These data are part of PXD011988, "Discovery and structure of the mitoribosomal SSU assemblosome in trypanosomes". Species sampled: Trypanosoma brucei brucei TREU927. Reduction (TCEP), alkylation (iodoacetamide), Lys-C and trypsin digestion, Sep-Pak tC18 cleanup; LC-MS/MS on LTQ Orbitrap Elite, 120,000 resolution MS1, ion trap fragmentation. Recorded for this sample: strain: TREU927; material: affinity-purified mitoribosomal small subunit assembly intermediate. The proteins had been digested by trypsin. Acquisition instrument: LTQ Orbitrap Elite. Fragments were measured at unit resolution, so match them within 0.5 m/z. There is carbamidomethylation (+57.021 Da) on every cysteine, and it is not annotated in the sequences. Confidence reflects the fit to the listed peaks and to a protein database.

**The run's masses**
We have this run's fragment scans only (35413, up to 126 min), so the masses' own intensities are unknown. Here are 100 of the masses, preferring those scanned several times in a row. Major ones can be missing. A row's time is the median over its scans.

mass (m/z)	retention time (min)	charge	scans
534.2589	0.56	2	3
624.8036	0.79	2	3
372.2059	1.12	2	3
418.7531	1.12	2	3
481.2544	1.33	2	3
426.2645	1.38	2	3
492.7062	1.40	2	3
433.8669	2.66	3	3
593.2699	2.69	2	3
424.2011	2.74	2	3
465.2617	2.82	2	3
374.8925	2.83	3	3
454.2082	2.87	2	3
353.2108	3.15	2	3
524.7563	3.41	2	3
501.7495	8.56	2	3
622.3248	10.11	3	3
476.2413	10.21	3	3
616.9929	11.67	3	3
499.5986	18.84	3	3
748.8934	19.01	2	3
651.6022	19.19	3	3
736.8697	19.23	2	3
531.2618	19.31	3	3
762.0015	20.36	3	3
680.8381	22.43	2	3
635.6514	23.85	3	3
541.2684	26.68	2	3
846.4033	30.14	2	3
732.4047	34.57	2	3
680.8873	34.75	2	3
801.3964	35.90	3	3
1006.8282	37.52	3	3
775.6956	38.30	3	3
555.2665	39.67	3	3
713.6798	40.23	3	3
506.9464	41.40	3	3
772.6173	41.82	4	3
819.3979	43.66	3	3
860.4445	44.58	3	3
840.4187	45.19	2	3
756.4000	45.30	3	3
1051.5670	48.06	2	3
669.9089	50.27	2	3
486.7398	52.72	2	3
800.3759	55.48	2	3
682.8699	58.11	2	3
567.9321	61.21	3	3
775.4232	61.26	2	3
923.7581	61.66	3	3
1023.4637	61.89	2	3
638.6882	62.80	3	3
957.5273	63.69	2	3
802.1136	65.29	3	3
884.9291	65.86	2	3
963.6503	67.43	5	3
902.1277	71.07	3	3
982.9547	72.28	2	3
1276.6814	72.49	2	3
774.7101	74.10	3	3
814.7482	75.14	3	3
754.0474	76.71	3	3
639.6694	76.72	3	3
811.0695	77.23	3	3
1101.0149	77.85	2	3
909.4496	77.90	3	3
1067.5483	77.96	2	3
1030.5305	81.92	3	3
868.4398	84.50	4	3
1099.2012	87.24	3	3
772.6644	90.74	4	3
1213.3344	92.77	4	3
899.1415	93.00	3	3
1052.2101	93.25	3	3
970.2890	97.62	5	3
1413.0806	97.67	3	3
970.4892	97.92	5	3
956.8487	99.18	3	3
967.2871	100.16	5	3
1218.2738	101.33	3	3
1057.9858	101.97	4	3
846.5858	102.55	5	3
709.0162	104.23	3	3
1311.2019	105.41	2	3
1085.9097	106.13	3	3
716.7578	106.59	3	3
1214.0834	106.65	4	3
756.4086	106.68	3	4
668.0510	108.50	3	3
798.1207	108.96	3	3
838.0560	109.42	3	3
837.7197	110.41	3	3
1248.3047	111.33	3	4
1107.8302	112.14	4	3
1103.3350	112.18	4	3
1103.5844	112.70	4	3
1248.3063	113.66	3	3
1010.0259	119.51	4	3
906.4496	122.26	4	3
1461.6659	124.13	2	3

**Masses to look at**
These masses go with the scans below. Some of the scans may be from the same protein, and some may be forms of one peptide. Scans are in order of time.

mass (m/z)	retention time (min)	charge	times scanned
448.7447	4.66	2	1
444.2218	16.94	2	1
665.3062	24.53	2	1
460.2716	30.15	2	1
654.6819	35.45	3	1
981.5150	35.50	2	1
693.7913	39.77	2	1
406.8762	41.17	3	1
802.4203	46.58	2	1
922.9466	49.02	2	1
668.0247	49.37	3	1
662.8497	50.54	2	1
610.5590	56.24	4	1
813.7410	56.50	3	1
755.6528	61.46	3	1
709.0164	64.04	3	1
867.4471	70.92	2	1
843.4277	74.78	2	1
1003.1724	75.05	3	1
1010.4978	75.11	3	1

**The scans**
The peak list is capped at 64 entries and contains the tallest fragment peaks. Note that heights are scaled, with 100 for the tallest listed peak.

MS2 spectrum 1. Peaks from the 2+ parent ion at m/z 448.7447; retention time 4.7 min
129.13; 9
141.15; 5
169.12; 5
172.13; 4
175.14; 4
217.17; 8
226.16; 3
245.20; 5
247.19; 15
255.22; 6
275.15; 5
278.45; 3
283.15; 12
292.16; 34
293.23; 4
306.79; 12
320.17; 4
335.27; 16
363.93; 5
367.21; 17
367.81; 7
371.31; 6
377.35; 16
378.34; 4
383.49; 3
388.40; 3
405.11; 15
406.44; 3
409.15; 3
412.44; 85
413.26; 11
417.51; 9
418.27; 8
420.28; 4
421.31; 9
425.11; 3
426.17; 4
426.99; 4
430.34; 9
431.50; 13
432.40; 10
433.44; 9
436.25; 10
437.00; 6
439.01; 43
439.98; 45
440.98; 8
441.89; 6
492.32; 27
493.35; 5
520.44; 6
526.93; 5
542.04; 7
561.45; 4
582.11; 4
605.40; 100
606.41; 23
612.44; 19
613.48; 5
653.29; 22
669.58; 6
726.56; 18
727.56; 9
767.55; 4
Peaks accounted for: 175.14 (y1 +R), 492.32 (y4 +DTT), 605.40 (y5 +I), 367.21 (y6(2+) +K), 292.16 (b2 +YK), 405.11 (b3 +I), 520.44 (b4 +D), 275.15 (b2-NH3), 388.40 (b3-NH3), 377.35 (y3 or a3), 439.98 (parent-H2O(2+)), 493.35 (y4 M+1), 606.41 (y5 M+1)
Proposed peptide: YKIDTTR 0.99
Source protein: Rhodanese domain-containing protein (Tb05.28F8.480, Q57W37)

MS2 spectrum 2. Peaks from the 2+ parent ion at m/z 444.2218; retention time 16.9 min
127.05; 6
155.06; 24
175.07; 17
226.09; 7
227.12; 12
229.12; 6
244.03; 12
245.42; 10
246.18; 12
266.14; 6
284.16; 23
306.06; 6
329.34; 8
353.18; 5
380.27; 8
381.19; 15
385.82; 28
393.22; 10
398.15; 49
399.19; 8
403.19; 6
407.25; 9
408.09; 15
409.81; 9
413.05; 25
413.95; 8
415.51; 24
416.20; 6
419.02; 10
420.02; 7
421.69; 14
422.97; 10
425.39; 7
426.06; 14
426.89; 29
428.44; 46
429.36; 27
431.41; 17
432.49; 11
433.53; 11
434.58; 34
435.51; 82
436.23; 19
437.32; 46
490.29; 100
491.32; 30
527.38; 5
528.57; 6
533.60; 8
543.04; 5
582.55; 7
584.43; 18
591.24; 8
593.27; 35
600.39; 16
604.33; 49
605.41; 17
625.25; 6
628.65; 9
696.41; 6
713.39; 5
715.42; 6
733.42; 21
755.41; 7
Peaks accounted for: 175.07 (y1 +R), 246.18 (y2 +A), 393.22 (y3 +F), 490.29 (y4 +P), 604.33 (y5 +N), 733.42 (y6 +E), 155.06 (b2 +GP), 284.16 (b3 +E), 398.15 (b4 +N), 713.39 (b7 +PFA), 229.12 (y2-NH3), 715.42 (y6-H2O), 266.14 (b3-H2O), 380.27 (b4-H2O), 381.19 (b4-NH3), 625.25 (b6-NH3), 696.41 (b7-NH3), 127.05 (a2), 435.51 (parent-H2O(2+)), 399.19 (b4 M+1), 491.32 (y4 M+1), 605.41 (y5 M+1)
Proposed peptide: GPENPFAR 0.99
Source protein: Uncharacterized protein (Tb11.01.3860, Q382X7)

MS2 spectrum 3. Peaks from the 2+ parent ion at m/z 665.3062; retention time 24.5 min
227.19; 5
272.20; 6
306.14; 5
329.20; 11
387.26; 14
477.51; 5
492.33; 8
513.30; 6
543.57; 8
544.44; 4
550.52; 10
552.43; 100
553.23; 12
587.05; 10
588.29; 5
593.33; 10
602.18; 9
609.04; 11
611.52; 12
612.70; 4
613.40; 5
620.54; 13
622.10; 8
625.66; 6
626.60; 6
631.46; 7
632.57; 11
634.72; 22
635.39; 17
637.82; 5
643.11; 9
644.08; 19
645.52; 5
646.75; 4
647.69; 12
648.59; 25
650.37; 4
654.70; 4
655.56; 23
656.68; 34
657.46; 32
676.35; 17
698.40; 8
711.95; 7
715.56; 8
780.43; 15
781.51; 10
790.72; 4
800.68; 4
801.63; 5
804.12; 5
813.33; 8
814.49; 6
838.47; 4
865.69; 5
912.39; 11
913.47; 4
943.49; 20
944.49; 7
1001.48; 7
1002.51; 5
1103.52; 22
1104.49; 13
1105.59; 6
Peaks accounted for: 272.20 (y2 +PR), 329.20 (y3 +G), 492.33 (y4 +Y), 780.43 (y6 +CQ), 943.49 (y7 +Y), 1103.52 (y8 +C), 552.43 (y8(2+)), 609.04 (y9(2+) +I), 227.19 (b2 +II), 387.26 (b3 +C), 838.47 (b6 +YCQ), 1001.48 (b7 +Y), 656.68 (parent-H2O(2+)), 781.51 (y6 M+1), 944.49 (y7 M+1), 1002.51 (b7 M+1), 1104.49 (y8 M+1)
Proposed peptide: IICYCQYGPR 0.99
Source protein: Rhodanese domain-containing protein (Tb05.28F8.480, Q57W37)

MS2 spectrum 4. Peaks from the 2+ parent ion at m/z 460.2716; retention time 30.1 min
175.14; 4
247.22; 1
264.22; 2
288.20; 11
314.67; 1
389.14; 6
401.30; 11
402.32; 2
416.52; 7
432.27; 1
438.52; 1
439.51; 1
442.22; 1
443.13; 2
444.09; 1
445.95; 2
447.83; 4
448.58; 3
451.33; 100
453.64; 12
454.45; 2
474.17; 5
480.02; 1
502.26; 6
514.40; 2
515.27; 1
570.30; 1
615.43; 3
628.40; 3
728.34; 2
Peaks accounted for: 175.14 (y1 +R), 288.20 (y2 +L), 401.30 (y3 +L), 628.40 (y5 +NL), 389.14 (b3-NH3), 502.26 (b4-NH3), 615.43 (b5-NH3), 728.34 (b6-NH3), 451.33 (parent-H2O(2+)), 402.32 (y3 M+1)
Proposed peptide: QYNLLLR 0.95
Source protein: Rhodanese domain-containing protein (Tb05.28F8.480, Q57W37)

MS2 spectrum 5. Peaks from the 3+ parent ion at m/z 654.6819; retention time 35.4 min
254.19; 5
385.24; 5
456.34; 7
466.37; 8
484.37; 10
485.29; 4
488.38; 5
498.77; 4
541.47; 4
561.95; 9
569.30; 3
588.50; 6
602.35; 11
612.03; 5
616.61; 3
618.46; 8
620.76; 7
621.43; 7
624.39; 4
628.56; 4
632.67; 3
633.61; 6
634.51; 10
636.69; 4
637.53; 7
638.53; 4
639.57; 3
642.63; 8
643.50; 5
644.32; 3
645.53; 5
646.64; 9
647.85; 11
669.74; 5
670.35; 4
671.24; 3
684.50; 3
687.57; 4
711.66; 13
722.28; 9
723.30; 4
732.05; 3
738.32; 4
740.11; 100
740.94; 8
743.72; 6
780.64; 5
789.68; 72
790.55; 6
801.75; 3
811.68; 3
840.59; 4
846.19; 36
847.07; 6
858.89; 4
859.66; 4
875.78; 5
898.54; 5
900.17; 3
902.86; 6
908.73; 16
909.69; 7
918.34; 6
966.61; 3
Peaks accounted for: 488.38 (y4), 722.28 (y6 +AY), 561.95 (y9(2+) +RDE), 618.46 (y10(2+) +L), 646.64 (y11(2+) +G), 711.66 (y12(2+) +E), 740.11 (y13(2+) +G), 789.68 (y14(2+) +V), 846.19 (y15(2+) +L), 602.35 (y16(3+) +I), 385.24 (b4), 484.37 (b5 +V), 541.47 (b6 +G), 670.35 (b7 +E), 840.59 (b9 +GL), 908.73 (b17(2+)), 254.19 (b3-H2O), 466.37 (b5-H2O), 485.29 (b5 M+1), 723.30 (y6 M+1)
Proposed peptide: GTILVGEGLRDEAYNQVK 0.99
Source protein: Rhodanese domain-containing protein (Tb05.28F8.480, Q57W37)

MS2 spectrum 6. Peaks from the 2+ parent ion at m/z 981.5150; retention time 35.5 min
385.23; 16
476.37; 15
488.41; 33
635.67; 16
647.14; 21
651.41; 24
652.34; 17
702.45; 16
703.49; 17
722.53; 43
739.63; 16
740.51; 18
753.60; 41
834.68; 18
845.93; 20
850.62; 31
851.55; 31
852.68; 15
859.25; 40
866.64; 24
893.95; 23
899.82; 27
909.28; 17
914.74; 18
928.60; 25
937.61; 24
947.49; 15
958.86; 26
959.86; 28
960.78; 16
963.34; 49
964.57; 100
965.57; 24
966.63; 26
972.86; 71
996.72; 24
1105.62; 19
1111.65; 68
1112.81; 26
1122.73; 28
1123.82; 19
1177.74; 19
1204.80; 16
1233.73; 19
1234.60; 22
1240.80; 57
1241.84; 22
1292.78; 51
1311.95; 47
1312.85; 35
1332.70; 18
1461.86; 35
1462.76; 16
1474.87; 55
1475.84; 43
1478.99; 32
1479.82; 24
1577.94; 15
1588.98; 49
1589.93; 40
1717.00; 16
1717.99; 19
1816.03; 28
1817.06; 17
The same neutral mass as scan 5, at another charge and at about the same time. Shared peaks include scan 5's b4, y4, y6 and y11(2+).
Peaks accounted for: 488.41 (y4), 651.41 (y5 +Y), 722.53 (y6 +A), 966.63 (y8 +DE), 1122.73 (y9 +R), 1292.78 (y11 +GL), 647.14 (y11(2+)), 1478.99 (y13 +GE), 1577.94 (y14 +V), 385.23 (b4), 996.72 (b10), 1111.65 (b11 +D), 1240.80 (b12 +E), 1311.95 (b13 +A), 1474.87 (b14 +Y), 1588.98 (b15 +N), 1717.00 (b16 +Q), 859.25 (b16(2+)), 1816.03 (b17 +V), 1105.62 (y9-NH3), 702.45 (y12-H2O(2+)), 1461.86 (y13-NH3), 972.86 (parent-H2O(2+)), 1112.81 (b11 M+1), 1123.82 (y9 M+1), 1241.84 (b12 M+1), 1312.85 (b13 M+1), 1462.76 (y13-NH3 M+1), 1475.84 (b14 M+1), 1479.82 (y13 M+1), 1589.93 (b15 M+1), 1717.99 (b16 M+1), 1817.06 (b17 M+1)
Proposed peptide: GTILVGEGLRDEAYNQVK 0.99
Source protein: Rhodanese domain-containing protein (Tb05.28F8.480, Q57W37)

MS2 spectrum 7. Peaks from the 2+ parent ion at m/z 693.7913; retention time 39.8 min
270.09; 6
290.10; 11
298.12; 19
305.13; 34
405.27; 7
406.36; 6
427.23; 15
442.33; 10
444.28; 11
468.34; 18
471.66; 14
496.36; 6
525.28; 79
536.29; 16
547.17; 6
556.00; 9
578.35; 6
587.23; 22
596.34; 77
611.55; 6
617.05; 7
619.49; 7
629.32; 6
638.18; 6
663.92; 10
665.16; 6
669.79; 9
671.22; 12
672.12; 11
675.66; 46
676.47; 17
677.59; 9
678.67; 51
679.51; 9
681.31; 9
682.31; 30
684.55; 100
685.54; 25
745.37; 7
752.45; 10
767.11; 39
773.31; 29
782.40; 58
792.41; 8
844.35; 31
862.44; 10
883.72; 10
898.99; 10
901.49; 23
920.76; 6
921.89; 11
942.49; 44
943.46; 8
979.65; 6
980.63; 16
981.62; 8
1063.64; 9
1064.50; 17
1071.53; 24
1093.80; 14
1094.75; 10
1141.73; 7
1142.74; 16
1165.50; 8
Peaks accounted for: 305.13 (y3 +TGK), 468.34 (y4 +Y), 525.28 (y5 +G), 596.34 (y6 +A), 782.40 (y7 +W), 942.49 (y8 +C), 471.66 (y8(2+)), 1071.53 (y9 +E), 536.29 (y9(2+)), 629.32 (y10(2+) +W), 862.44 (b6), 578.35 (y6-H2O), 298.12 (b2-H2O), 427.23 (b3-H2O), 587.23 (b4-H2O), 773.31 (b5-H2O), 844.35 (b6-H2O), 1064.50 (b8-H2O), 1165.50 (b9-H2O), 684.55 (parent-H2O(2+)), 943.46 (y8 M+1)
Proposed peptide: EWECWAGYTGK 0.99
Source protein: Uncharacterized protein (Tb11.01.3860, Q382X7)

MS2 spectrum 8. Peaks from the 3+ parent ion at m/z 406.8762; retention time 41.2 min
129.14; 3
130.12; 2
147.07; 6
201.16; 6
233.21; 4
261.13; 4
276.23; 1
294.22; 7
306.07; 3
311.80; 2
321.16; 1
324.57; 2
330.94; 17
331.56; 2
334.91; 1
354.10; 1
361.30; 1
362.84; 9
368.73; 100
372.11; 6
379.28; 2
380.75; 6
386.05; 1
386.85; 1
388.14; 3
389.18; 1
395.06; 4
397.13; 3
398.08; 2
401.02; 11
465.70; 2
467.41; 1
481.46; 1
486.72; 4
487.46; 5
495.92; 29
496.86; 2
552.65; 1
Peaks accounted for: 147.07 (y1 +K), 388.14 (y3 +LQ), 487.46 (y4 +V), 261.13 (b2 +EM), 372.11 (b3-H2O), 233.21 (a2), 401.02 (parent-H2O(3+))
Proposed peptide: EMERGEVLQK 0.20 / RDEGSSKAVNR 0.20
More than one sequence is compatible with the scan.

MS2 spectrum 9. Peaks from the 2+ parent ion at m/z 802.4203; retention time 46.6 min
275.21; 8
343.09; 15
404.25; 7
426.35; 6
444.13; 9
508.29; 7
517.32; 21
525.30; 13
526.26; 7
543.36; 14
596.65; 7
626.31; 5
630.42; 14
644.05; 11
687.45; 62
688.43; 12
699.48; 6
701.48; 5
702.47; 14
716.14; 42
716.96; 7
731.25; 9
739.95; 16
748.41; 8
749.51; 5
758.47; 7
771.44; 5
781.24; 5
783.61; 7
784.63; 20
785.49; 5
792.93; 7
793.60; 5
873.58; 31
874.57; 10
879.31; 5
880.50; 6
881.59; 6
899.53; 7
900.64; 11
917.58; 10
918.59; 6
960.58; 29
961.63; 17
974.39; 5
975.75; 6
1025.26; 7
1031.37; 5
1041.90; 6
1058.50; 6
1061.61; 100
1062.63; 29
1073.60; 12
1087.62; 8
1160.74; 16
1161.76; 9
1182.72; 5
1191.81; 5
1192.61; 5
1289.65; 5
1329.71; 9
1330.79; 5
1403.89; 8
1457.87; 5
Peaks accounted for: 275.21 (y3 +GAK), 404.25 (y4 +E), 517.32 (y5 +I), 630.42 (y6 +I), 687.45 (y7 +G), 873.58 (y8 +W), 960.58 (y9 +S), 1061.61 (y10 +T), 1160.74 (y11 +V), 1289.65 (y12 +E), 1403.89 (y13 +N), 702.47 (y13(2+)), 444.13 (b4), 543.36 (b5 +V), 731.25 (b7 +TS), 917.58 (b8 +W), 974.39 (b9 +G), 1087.62 (b10 +I), 1329.71 (b12 +IE), 1457.87 (b14 +GA), 426.35 (b4-H2O), 525.30 (b5-H2O), 626.31 (b6-H2O), 899.53 (b8-H2O), 1182.72 (b11-H2O), 793.60 (parent-H2O(2+)), 688.43 (y7 M+1), 874.57 (y8 M+1), 918.59 (b8 M+1), 961.63 (y9 M+1), 1062.63 (y10 M+1), 1161.76 (y11 M+1), 1330.79 (b12 M+1)
Proposed peptide: TVNEVTSWGIIEGAK 0.99
Source protein: Rhodanese domain-containing protein (Tb05.28F8.480, Q57W37)

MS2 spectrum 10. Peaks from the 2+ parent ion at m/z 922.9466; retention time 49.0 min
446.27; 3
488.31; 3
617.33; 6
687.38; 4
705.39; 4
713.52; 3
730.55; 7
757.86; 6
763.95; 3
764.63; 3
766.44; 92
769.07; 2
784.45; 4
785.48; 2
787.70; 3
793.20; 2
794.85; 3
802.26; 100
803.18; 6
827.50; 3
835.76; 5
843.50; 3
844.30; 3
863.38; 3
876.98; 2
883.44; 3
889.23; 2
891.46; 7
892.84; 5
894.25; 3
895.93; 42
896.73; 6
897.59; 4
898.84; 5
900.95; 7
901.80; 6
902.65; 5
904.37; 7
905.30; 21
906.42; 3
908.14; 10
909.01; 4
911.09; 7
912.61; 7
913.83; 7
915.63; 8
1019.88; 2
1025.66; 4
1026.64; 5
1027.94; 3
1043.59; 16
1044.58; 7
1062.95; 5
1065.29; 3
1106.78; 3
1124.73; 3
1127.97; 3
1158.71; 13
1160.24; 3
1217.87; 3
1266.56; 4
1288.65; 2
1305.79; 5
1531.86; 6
Peaks accounted for: 446.27 (y4), 705.39 (y6 +MQ), 915.63 (y8 +LP), 1158.71 (y10 +NE), 1305.79 (y11 +F), 1531.86 (y13 +PE), 766.44 (y13(2+)), 802.26 (y14(2+) +A), 1043.59 (b9), 1288.65 (y11-NH3), 1025.66 (b9-H2O)
Proposed peptide: EIAPEFNELPMQEAAR 0.99
Source protein: Rhodanese domain-containing protein (Tb05.28F8.480, Q57W37)

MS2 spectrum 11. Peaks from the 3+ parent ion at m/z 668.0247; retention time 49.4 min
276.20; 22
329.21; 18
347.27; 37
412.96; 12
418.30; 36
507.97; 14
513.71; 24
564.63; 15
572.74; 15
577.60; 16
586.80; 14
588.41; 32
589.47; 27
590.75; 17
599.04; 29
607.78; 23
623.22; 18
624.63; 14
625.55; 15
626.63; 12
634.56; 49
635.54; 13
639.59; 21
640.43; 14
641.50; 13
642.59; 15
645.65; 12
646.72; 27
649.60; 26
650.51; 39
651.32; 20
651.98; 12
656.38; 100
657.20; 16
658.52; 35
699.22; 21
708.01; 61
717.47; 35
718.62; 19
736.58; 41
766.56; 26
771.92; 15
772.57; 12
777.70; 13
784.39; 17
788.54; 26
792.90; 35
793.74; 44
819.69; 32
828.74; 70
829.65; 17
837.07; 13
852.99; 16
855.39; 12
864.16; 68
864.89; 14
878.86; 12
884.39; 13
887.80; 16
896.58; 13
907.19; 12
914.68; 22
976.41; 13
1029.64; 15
Peaks accounted for: 276.20 (y2 +TR), 347.27 (y3 +A), 418.30 (y4 +A), 588.41 (y6 +GL), 717.47 (y7 +E), 788.54 (y8 +A), 564.63 (b10(2+)), 607.78 (b11(2+) +S), 708.01 (b13(2+) +AE), 736.58 (b14(2+) +G), 792.90 (b15(2+) +L), 828.74 (b16(2+) +A), 864.16 (b17(2+) +A), 914.68 (b18(2+) +T), 329.21 (y3-H2O), 599.04 (b11-H2O(2+)), 819.69 (b16-H2O(2+)), 634.56 (y18(3+) or b12-H2O(2+)), 718.62 (y7 M+1)
Proposed peptide: TRDEVQLLATSAEGLAATR 0.99
Source protein: Rhodanese domain-containing protein (Tb05.28F8.480, Q57W37)

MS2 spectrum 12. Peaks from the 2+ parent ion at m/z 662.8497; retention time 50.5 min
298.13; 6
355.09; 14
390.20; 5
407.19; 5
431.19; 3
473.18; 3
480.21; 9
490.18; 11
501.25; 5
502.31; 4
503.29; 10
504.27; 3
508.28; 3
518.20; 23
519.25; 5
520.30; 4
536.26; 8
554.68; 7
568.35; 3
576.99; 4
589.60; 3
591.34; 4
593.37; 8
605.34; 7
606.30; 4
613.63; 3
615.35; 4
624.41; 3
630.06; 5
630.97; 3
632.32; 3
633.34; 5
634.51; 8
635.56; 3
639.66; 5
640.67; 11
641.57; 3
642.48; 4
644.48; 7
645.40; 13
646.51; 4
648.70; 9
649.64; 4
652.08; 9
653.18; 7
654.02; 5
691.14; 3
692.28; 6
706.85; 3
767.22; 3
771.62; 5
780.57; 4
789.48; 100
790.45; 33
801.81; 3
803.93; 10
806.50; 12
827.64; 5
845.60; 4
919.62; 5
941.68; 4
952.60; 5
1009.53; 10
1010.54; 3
Peaks accounted for: 480.21 (y4), 593.37 (y5 +L), 789.48 (y7 +PV), 952.60 (y8 +Y), 1009.53 (y9 +G), 536.26 (b5), 633.34 (b6 +P), 298.13 (b3-H2O), 355.09 (b4-H2O), 518.20 (b5-H2O), 615.35 (b6-H2O), 508.28 (a5), 605.34 (a6), 790.45 (y7 M+1), 1010.54 (y9 M+1)
Proposed peptide: ESVGYPVLSAFR 0.99
Source protein: Rhodanese domain-containing protein (Tb05.28F8.480, Q57W37)

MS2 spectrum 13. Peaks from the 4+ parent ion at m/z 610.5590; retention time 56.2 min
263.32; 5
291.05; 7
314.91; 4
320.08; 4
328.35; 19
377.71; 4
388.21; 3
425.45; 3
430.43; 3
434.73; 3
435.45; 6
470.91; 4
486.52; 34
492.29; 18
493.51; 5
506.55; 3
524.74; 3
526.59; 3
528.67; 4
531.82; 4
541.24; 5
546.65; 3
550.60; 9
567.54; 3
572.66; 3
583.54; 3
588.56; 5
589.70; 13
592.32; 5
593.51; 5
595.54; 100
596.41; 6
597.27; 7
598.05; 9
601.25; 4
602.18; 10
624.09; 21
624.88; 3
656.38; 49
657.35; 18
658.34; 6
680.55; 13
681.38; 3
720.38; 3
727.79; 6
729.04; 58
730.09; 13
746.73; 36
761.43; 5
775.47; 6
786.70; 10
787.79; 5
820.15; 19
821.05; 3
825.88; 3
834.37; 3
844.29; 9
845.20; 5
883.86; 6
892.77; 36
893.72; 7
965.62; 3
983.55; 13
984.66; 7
Peaks accounted for: 775.47 (y6), 550.60 (y9(2+) +NPI), 624.09 (y10(2+) +F), 680.55 (y11(2+) +L), 729.04 (y12(2+) +P), 486.52 (y12(3+)), 786.70 (y13(2+) +D), 844.29 (y14(2+) +D), 892.77 (y15(2+) +P), 595.54 (y15(3+)), 656.38 (b6), 983.55 (b9 +PDD), 492.29 (b9(2+)), 597.27 (b11(2+) +PL), 657.35 (b6 M+1), 984.66 (b9 M+1)
Proposed peptide: TGRLPMPDDPLFNPIHMANFR 0.99
Source protein: Uncharacterized protein (Tb11.01.3860, Q382X7)

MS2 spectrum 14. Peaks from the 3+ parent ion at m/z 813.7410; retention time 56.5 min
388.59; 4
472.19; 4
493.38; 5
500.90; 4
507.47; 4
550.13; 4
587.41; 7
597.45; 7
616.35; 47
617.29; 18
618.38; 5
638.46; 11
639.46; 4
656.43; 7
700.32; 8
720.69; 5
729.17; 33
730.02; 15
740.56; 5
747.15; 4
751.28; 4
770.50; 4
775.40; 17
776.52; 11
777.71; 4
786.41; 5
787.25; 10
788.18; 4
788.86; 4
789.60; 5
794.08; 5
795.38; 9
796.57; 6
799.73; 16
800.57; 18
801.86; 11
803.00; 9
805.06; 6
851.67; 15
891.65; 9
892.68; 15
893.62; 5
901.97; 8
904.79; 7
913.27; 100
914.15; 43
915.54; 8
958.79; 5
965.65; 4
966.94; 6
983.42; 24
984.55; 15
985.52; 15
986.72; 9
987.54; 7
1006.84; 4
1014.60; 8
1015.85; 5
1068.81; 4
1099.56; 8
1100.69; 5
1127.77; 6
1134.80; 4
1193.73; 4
Same neutral mass as scan 13, at another charge and at about the same time. Shared peaks include scan 13's b6, b9, b11(2+), y6, y12(2+) and y13(2+).
Peaks accounted for: 775.40 (y6), 985.52 (y8 +PI), 1099.56 (y9 +N), 729.17 (y12(2+) +PLF), 786.41 (y13(2+) +D), 656.43 (b6), 983.42 (b9 +PDD), 1193.73 (b11 +PL), 597.45 (b11(2+)), 966.94 (b17(2+)), 638.46 (y5 or b6-H2O), 892.68 (y15(2+) or b16-H2O(2+)), 984.55 (b9 M+1), 986.72 (y8 M+1), 1100.69 (y9 M+1)
Proposed peptide: TGRLPMPDDPLFNPIHMANFR 0.99
Source protein: Uncharacterized protein (Tb11.01.3860, Q382X7)

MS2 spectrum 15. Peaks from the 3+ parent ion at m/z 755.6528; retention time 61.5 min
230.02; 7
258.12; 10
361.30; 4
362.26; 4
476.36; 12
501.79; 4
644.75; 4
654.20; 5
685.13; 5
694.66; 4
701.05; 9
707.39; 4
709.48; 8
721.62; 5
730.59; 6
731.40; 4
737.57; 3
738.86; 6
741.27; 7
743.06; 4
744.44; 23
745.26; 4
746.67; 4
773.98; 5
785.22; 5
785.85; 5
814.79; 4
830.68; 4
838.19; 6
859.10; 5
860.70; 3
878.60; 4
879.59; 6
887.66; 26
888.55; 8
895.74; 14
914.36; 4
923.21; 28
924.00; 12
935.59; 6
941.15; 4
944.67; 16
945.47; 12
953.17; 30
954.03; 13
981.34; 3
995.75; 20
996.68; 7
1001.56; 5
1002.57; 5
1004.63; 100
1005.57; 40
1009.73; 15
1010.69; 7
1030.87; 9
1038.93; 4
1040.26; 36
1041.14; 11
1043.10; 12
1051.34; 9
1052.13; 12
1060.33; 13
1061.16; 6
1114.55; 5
Peaks accounted for: no assignments
Proposed peptide: unidentified

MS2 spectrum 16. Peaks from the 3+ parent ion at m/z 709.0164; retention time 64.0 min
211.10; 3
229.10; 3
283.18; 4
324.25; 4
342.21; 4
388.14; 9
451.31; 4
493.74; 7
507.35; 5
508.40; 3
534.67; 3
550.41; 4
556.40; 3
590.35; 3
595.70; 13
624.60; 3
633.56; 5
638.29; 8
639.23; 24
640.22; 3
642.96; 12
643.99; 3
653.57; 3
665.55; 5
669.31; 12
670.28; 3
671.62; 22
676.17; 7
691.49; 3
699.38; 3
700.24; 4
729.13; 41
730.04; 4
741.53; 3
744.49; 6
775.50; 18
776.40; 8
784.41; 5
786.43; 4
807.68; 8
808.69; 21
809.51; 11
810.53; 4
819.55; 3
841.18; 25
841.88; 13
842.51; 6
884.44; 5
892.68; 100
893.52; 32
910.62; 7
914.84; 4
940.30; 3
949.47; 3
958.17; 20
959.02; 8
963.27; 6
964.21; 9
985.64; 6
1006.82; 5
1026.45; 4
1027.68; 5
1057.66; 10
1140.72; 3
Relative to scan 14, the neutral mass is about 314.17 Da lighter. The peaks in common include that scan's y6, y8, y12(2+) and y13(2+). Moved by the same mass: that scan's b6 to 342.21 (b3 here), b9 to 669.31 (b6 here).
Peaks accounted for: 507.35 (y4), 638.29 (y5 +M), 775.50 (y6 +H), 388.14 (y6(2+)), 985.64 (y8 +PI), 550.41 (y9(2+) +N), 729.13 (y12(2+) +PLF), 786.43 (y13(2+) +D), 892.68 (y15(2+) +PD), 595.70 (y15(3+)), 958.17 (y16(2+) +M), 639.23 (y16(3+)), 211.10 (b2 +LP), 342.21 (b3 +M), 669.31 (b6 +PDD), 1026.45 (b9 +PLF), 1140.72 (b10 +N), 744.49 (b13(2+) +PIH), 324.25 (b3-H2O), 671.62 (y17(3+) or y11-H2O(2+)), 670.28 (b6 M+1), 776.40 (y6 M+1)
Proposed peptide: LPMPDDPLFNPIHMANFR 0.99
Source protein: Uncharacterized protein (Tb11.01.3860, Q382X7)

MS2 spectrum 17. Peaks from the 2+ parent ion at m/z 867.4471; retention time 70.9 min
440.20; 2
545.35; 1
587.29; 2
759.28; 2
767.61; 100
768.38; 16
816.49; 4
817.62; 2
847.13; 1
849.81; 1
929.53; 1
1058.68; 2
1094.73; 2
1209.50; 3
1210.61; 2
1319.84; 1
Peaks accounted for: 587.29 (y5), 1094.73 (y9), 1209.50 (y10 +D), 767.61 (y13(2+) +PQV), 1210.61 (y10 M+1)
Proposed peptide: SIPQVDCSFIAELVR 0.90
Source protein: Rhodanese domain-containing protein (Tb05.28F8.480, Q57W37)

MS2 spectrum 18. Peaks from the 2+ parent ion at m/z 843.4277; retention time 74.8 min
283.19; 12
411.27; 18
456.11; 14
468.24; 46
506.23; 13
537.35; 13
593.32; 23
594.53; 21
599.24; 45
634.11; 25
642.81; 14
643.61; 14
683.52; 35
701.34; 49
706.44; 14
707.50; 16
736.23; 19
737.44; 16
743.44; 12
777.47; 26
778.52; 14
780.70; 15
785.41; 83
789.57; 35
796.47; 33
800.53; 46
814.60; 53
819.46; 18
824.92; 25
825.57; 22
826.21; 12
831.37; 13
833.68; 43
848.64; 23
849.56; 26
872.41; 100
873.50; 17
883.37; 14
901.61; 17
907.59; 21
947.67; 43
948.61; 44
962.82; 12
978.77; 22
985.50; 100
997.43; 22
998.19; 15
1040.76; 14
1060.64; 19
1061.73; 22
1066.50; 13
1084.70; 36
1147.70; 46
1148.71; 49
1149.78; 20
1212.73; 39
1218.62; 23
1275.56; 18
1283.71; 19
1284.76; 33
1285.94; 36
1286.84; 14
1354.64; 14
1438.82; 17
Peaks accounted for: 411.27 (y3 +YTK), 468.24 (y4 +G), 599.24 (y5 +M), 785.41 (y6 +W), 872.41 (y7 +S), 985.50 (y8 +L), 1084.70 (y9 +V), 1212.73 (y10 +Q), 1283.71 (y11 +A), 1354.64 (y12 +A), 743.44 (y13(2+) +M), 701.34 (b7), 814.60 (b8 +L), 901.61 (b9 +S), 1218.62 (b11 +WM), 1275.56 (b12 +G), 1438.82 (b13 +Y), 1066.50 (y9-H2O), 796.47 (b8-H2O), 873.50 (y7 M+1)
Proposed peptide: SLMAAQVLSWMGYTK 0.90
Source protein: Rhodanese domain-containing protein (Tb05.28F8.480, Q57W37)

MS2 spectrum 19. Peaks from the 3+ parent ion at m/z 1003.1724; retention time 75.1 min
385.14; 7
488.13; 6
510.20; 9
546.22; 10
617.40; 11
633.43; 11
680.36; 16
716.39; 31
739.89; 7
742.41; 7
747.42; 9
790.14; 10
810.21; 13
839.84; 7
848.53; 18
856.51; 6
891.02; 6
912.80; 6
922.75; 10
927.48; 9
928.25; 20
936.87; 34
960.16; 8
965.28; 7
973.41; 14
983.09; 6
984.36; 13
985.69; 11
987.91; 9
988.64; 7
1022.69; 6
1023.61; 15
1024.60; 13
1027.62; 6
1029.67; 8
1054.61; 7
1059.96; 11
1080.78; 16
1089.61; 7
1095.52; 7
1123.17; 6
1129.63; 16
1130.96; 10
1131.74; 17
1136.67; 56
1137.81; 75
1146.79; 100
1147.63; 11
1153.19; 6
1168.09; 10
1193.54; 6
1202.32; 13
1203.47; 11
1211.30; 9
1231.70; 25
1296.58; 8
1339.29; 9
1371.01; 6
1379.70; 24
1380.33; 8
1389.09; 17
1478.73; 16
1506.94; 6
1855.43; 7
Peaks accounted for: 633.43 (y7), 747.42 (y8 +N), 848.53 (y9 +T), 810.21 (y16(2+)), 936.87 (y19(2+) +PGV), 1146.79 (y23(2+)), 1211.30 (y24(2+) +E), 716.39 (b7), 1023.61 (b10 +PPL), 1136.67 (b11 +L), 617.40 (b12(2+) +P), 1080.78 (b21(2+)), 1130.96 (b22(2+) +T), 1231.70 (b24(2+) +NS), 1339.29 (b27(2+) +GGT), 1389.09 (b28(2+) +V), 927.48 (y19-H2O(2+)), 1137.81 (y23-H2O(2+)), 1202.32 (y24-H2O(2+)), 1379.70 (b28-H2O(2+))
Proposed peptide: ALVDGMEPPLLPGVLDAEDQVTNSGGTVGR 0.90
Source protein: Rhodanese domain-containing protein (Tb05.28F8.480, Q57W37)

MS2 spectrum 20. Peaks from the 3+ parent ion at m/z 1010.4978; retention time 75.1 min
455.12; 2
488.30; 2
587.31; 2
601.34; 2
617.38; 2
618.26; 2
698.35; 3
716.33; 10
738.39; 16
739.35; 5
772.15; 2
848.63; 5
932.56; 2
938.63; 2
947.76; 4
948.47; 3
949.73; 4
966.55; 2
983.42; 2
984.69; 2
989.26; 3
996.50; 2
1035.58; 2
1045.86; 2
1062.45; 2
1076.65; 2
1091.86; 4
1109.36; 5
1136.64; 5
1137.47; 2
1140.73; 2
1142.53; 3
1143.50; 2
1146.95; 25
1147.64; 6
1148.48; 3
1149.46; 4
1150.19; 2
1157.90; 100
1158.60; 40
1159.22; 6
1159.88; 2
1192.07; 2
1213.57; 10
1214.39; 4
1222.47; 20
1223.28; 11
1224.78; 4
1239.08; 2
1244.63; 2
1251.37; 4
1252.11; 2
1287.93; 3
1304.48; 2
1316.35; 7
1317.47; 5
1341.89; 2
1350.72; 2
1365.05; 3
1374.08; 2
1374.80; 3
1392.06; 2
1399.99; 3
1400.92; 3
Peaks accounted for: 848.63 (y9), 947.76 (y10 +V), 1146.95 (y23(2+)), 1222.47 (y24(2+) +E(+21.98)), 1287.93 (y25(2+) +M), 1316.35 (y26(2+) +G), 738.39 (b7), 932.56 (b9 +PP), 1158.60 (b11 +LL), 1091.86 (b21(2+)), 1399.99 (b28(2+)), 1213.57 (y24-H2O(2+) or y24-NH3(2+)), 739.35 (b7 M+1)
Proposed peptide: ALVDGMEPPLLPGVLDAEDQVTNSGGTVGR and a sodium ion in place of a proton (+21.982 Da), position not fixed by the fragments 0.40
Source protein: Rhodanese domain-containing protein (Tb05.28F8.480, Q57W37), if the peptide is right

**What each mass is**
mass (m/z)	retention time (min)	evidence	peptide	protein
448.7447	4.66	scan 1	YKIDTTR	Tb05.28F8.480
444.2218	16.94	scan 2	GPENPFAR	Uncharacterized protein (Q382X7)
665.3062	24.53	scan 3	IICYCQYGPR	Tb05.28F8.480
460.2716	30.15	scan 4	QYNLLLR	Tb05.28F8.480
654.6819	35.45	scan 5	GTILVGEGLRDEAYNQVK	Tb05.28F8.480
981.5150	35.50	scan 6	GTILVGEGLRDEAYNQVK	Tb05.28F8.480
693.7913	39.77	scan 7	EWECWAGYTGK	Uncharacterized protein (Q382X7)
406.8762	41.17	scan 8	EMERGEVLQK (only a guess)	-
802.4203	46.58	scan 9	TVNEVTSWGIIEGAK	Tb05.28F8.480
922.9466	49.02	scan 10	EIAPEFNELPMQEAAR	Tb05.28F8.480
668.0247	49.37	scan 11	TRDEVQLLATSAEGLAATR	Tb05.28F8.480
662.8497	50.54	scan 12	ESVGYPVLSAFR	Tb05.28F8.480
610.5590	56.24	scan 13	TGRLPMPDDPLFNPIHMANFR	Uncharacterized protein (Q382X7)
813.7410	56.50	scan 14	TGRLPMPDDPLFNPIHMANFR	Uncharacterized protein (Q382X7)
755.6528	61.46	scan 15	not assigned	-
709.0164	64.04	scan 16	LPMPDDPLFNPIHMANFR	Uncharacterized protein (Q382X7)
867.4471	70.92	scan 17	SIPQVDCSFIAELVR	Tb05.28F8.480
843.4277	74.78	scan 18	SLMAAQVLSWMGYTK	Tb05.28F8.480
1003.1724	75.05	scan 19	ALVDGMEPPLLPGVLDAEDQVTNSGGTVGR	Tb05.28F8.480
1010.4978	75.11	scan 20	ALVDGMEPPLLPGVLDAEDQVTNSGGTVGR plus a sodium ion in place of a proton (+21.982 Da), site not determined (only a guess)	Tb05.28F8.480, if the peptide is right

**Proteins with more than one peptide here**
- Scans 1, 3, 4, 5, 6, 9, 10, 11, 12, 17, 18 and 19: 11 peptides of Rhodanese domain-containing protein (Tb05.28F8.480, Q57W37). These scans cover residues 114-132, 152-166, 199-210, 265-279, 312-336, 350-356, 384-406 and 409-456 of its 504 residues. Scan 20 may belong here too.
- Scans 2, 7, 13, 14 and 16: 4 peptides of Uncharacterized protein (Tb11.01.3860, Q382X7). These scans cover residues 58-78, 110-117 and 145-155 of its 159 residues.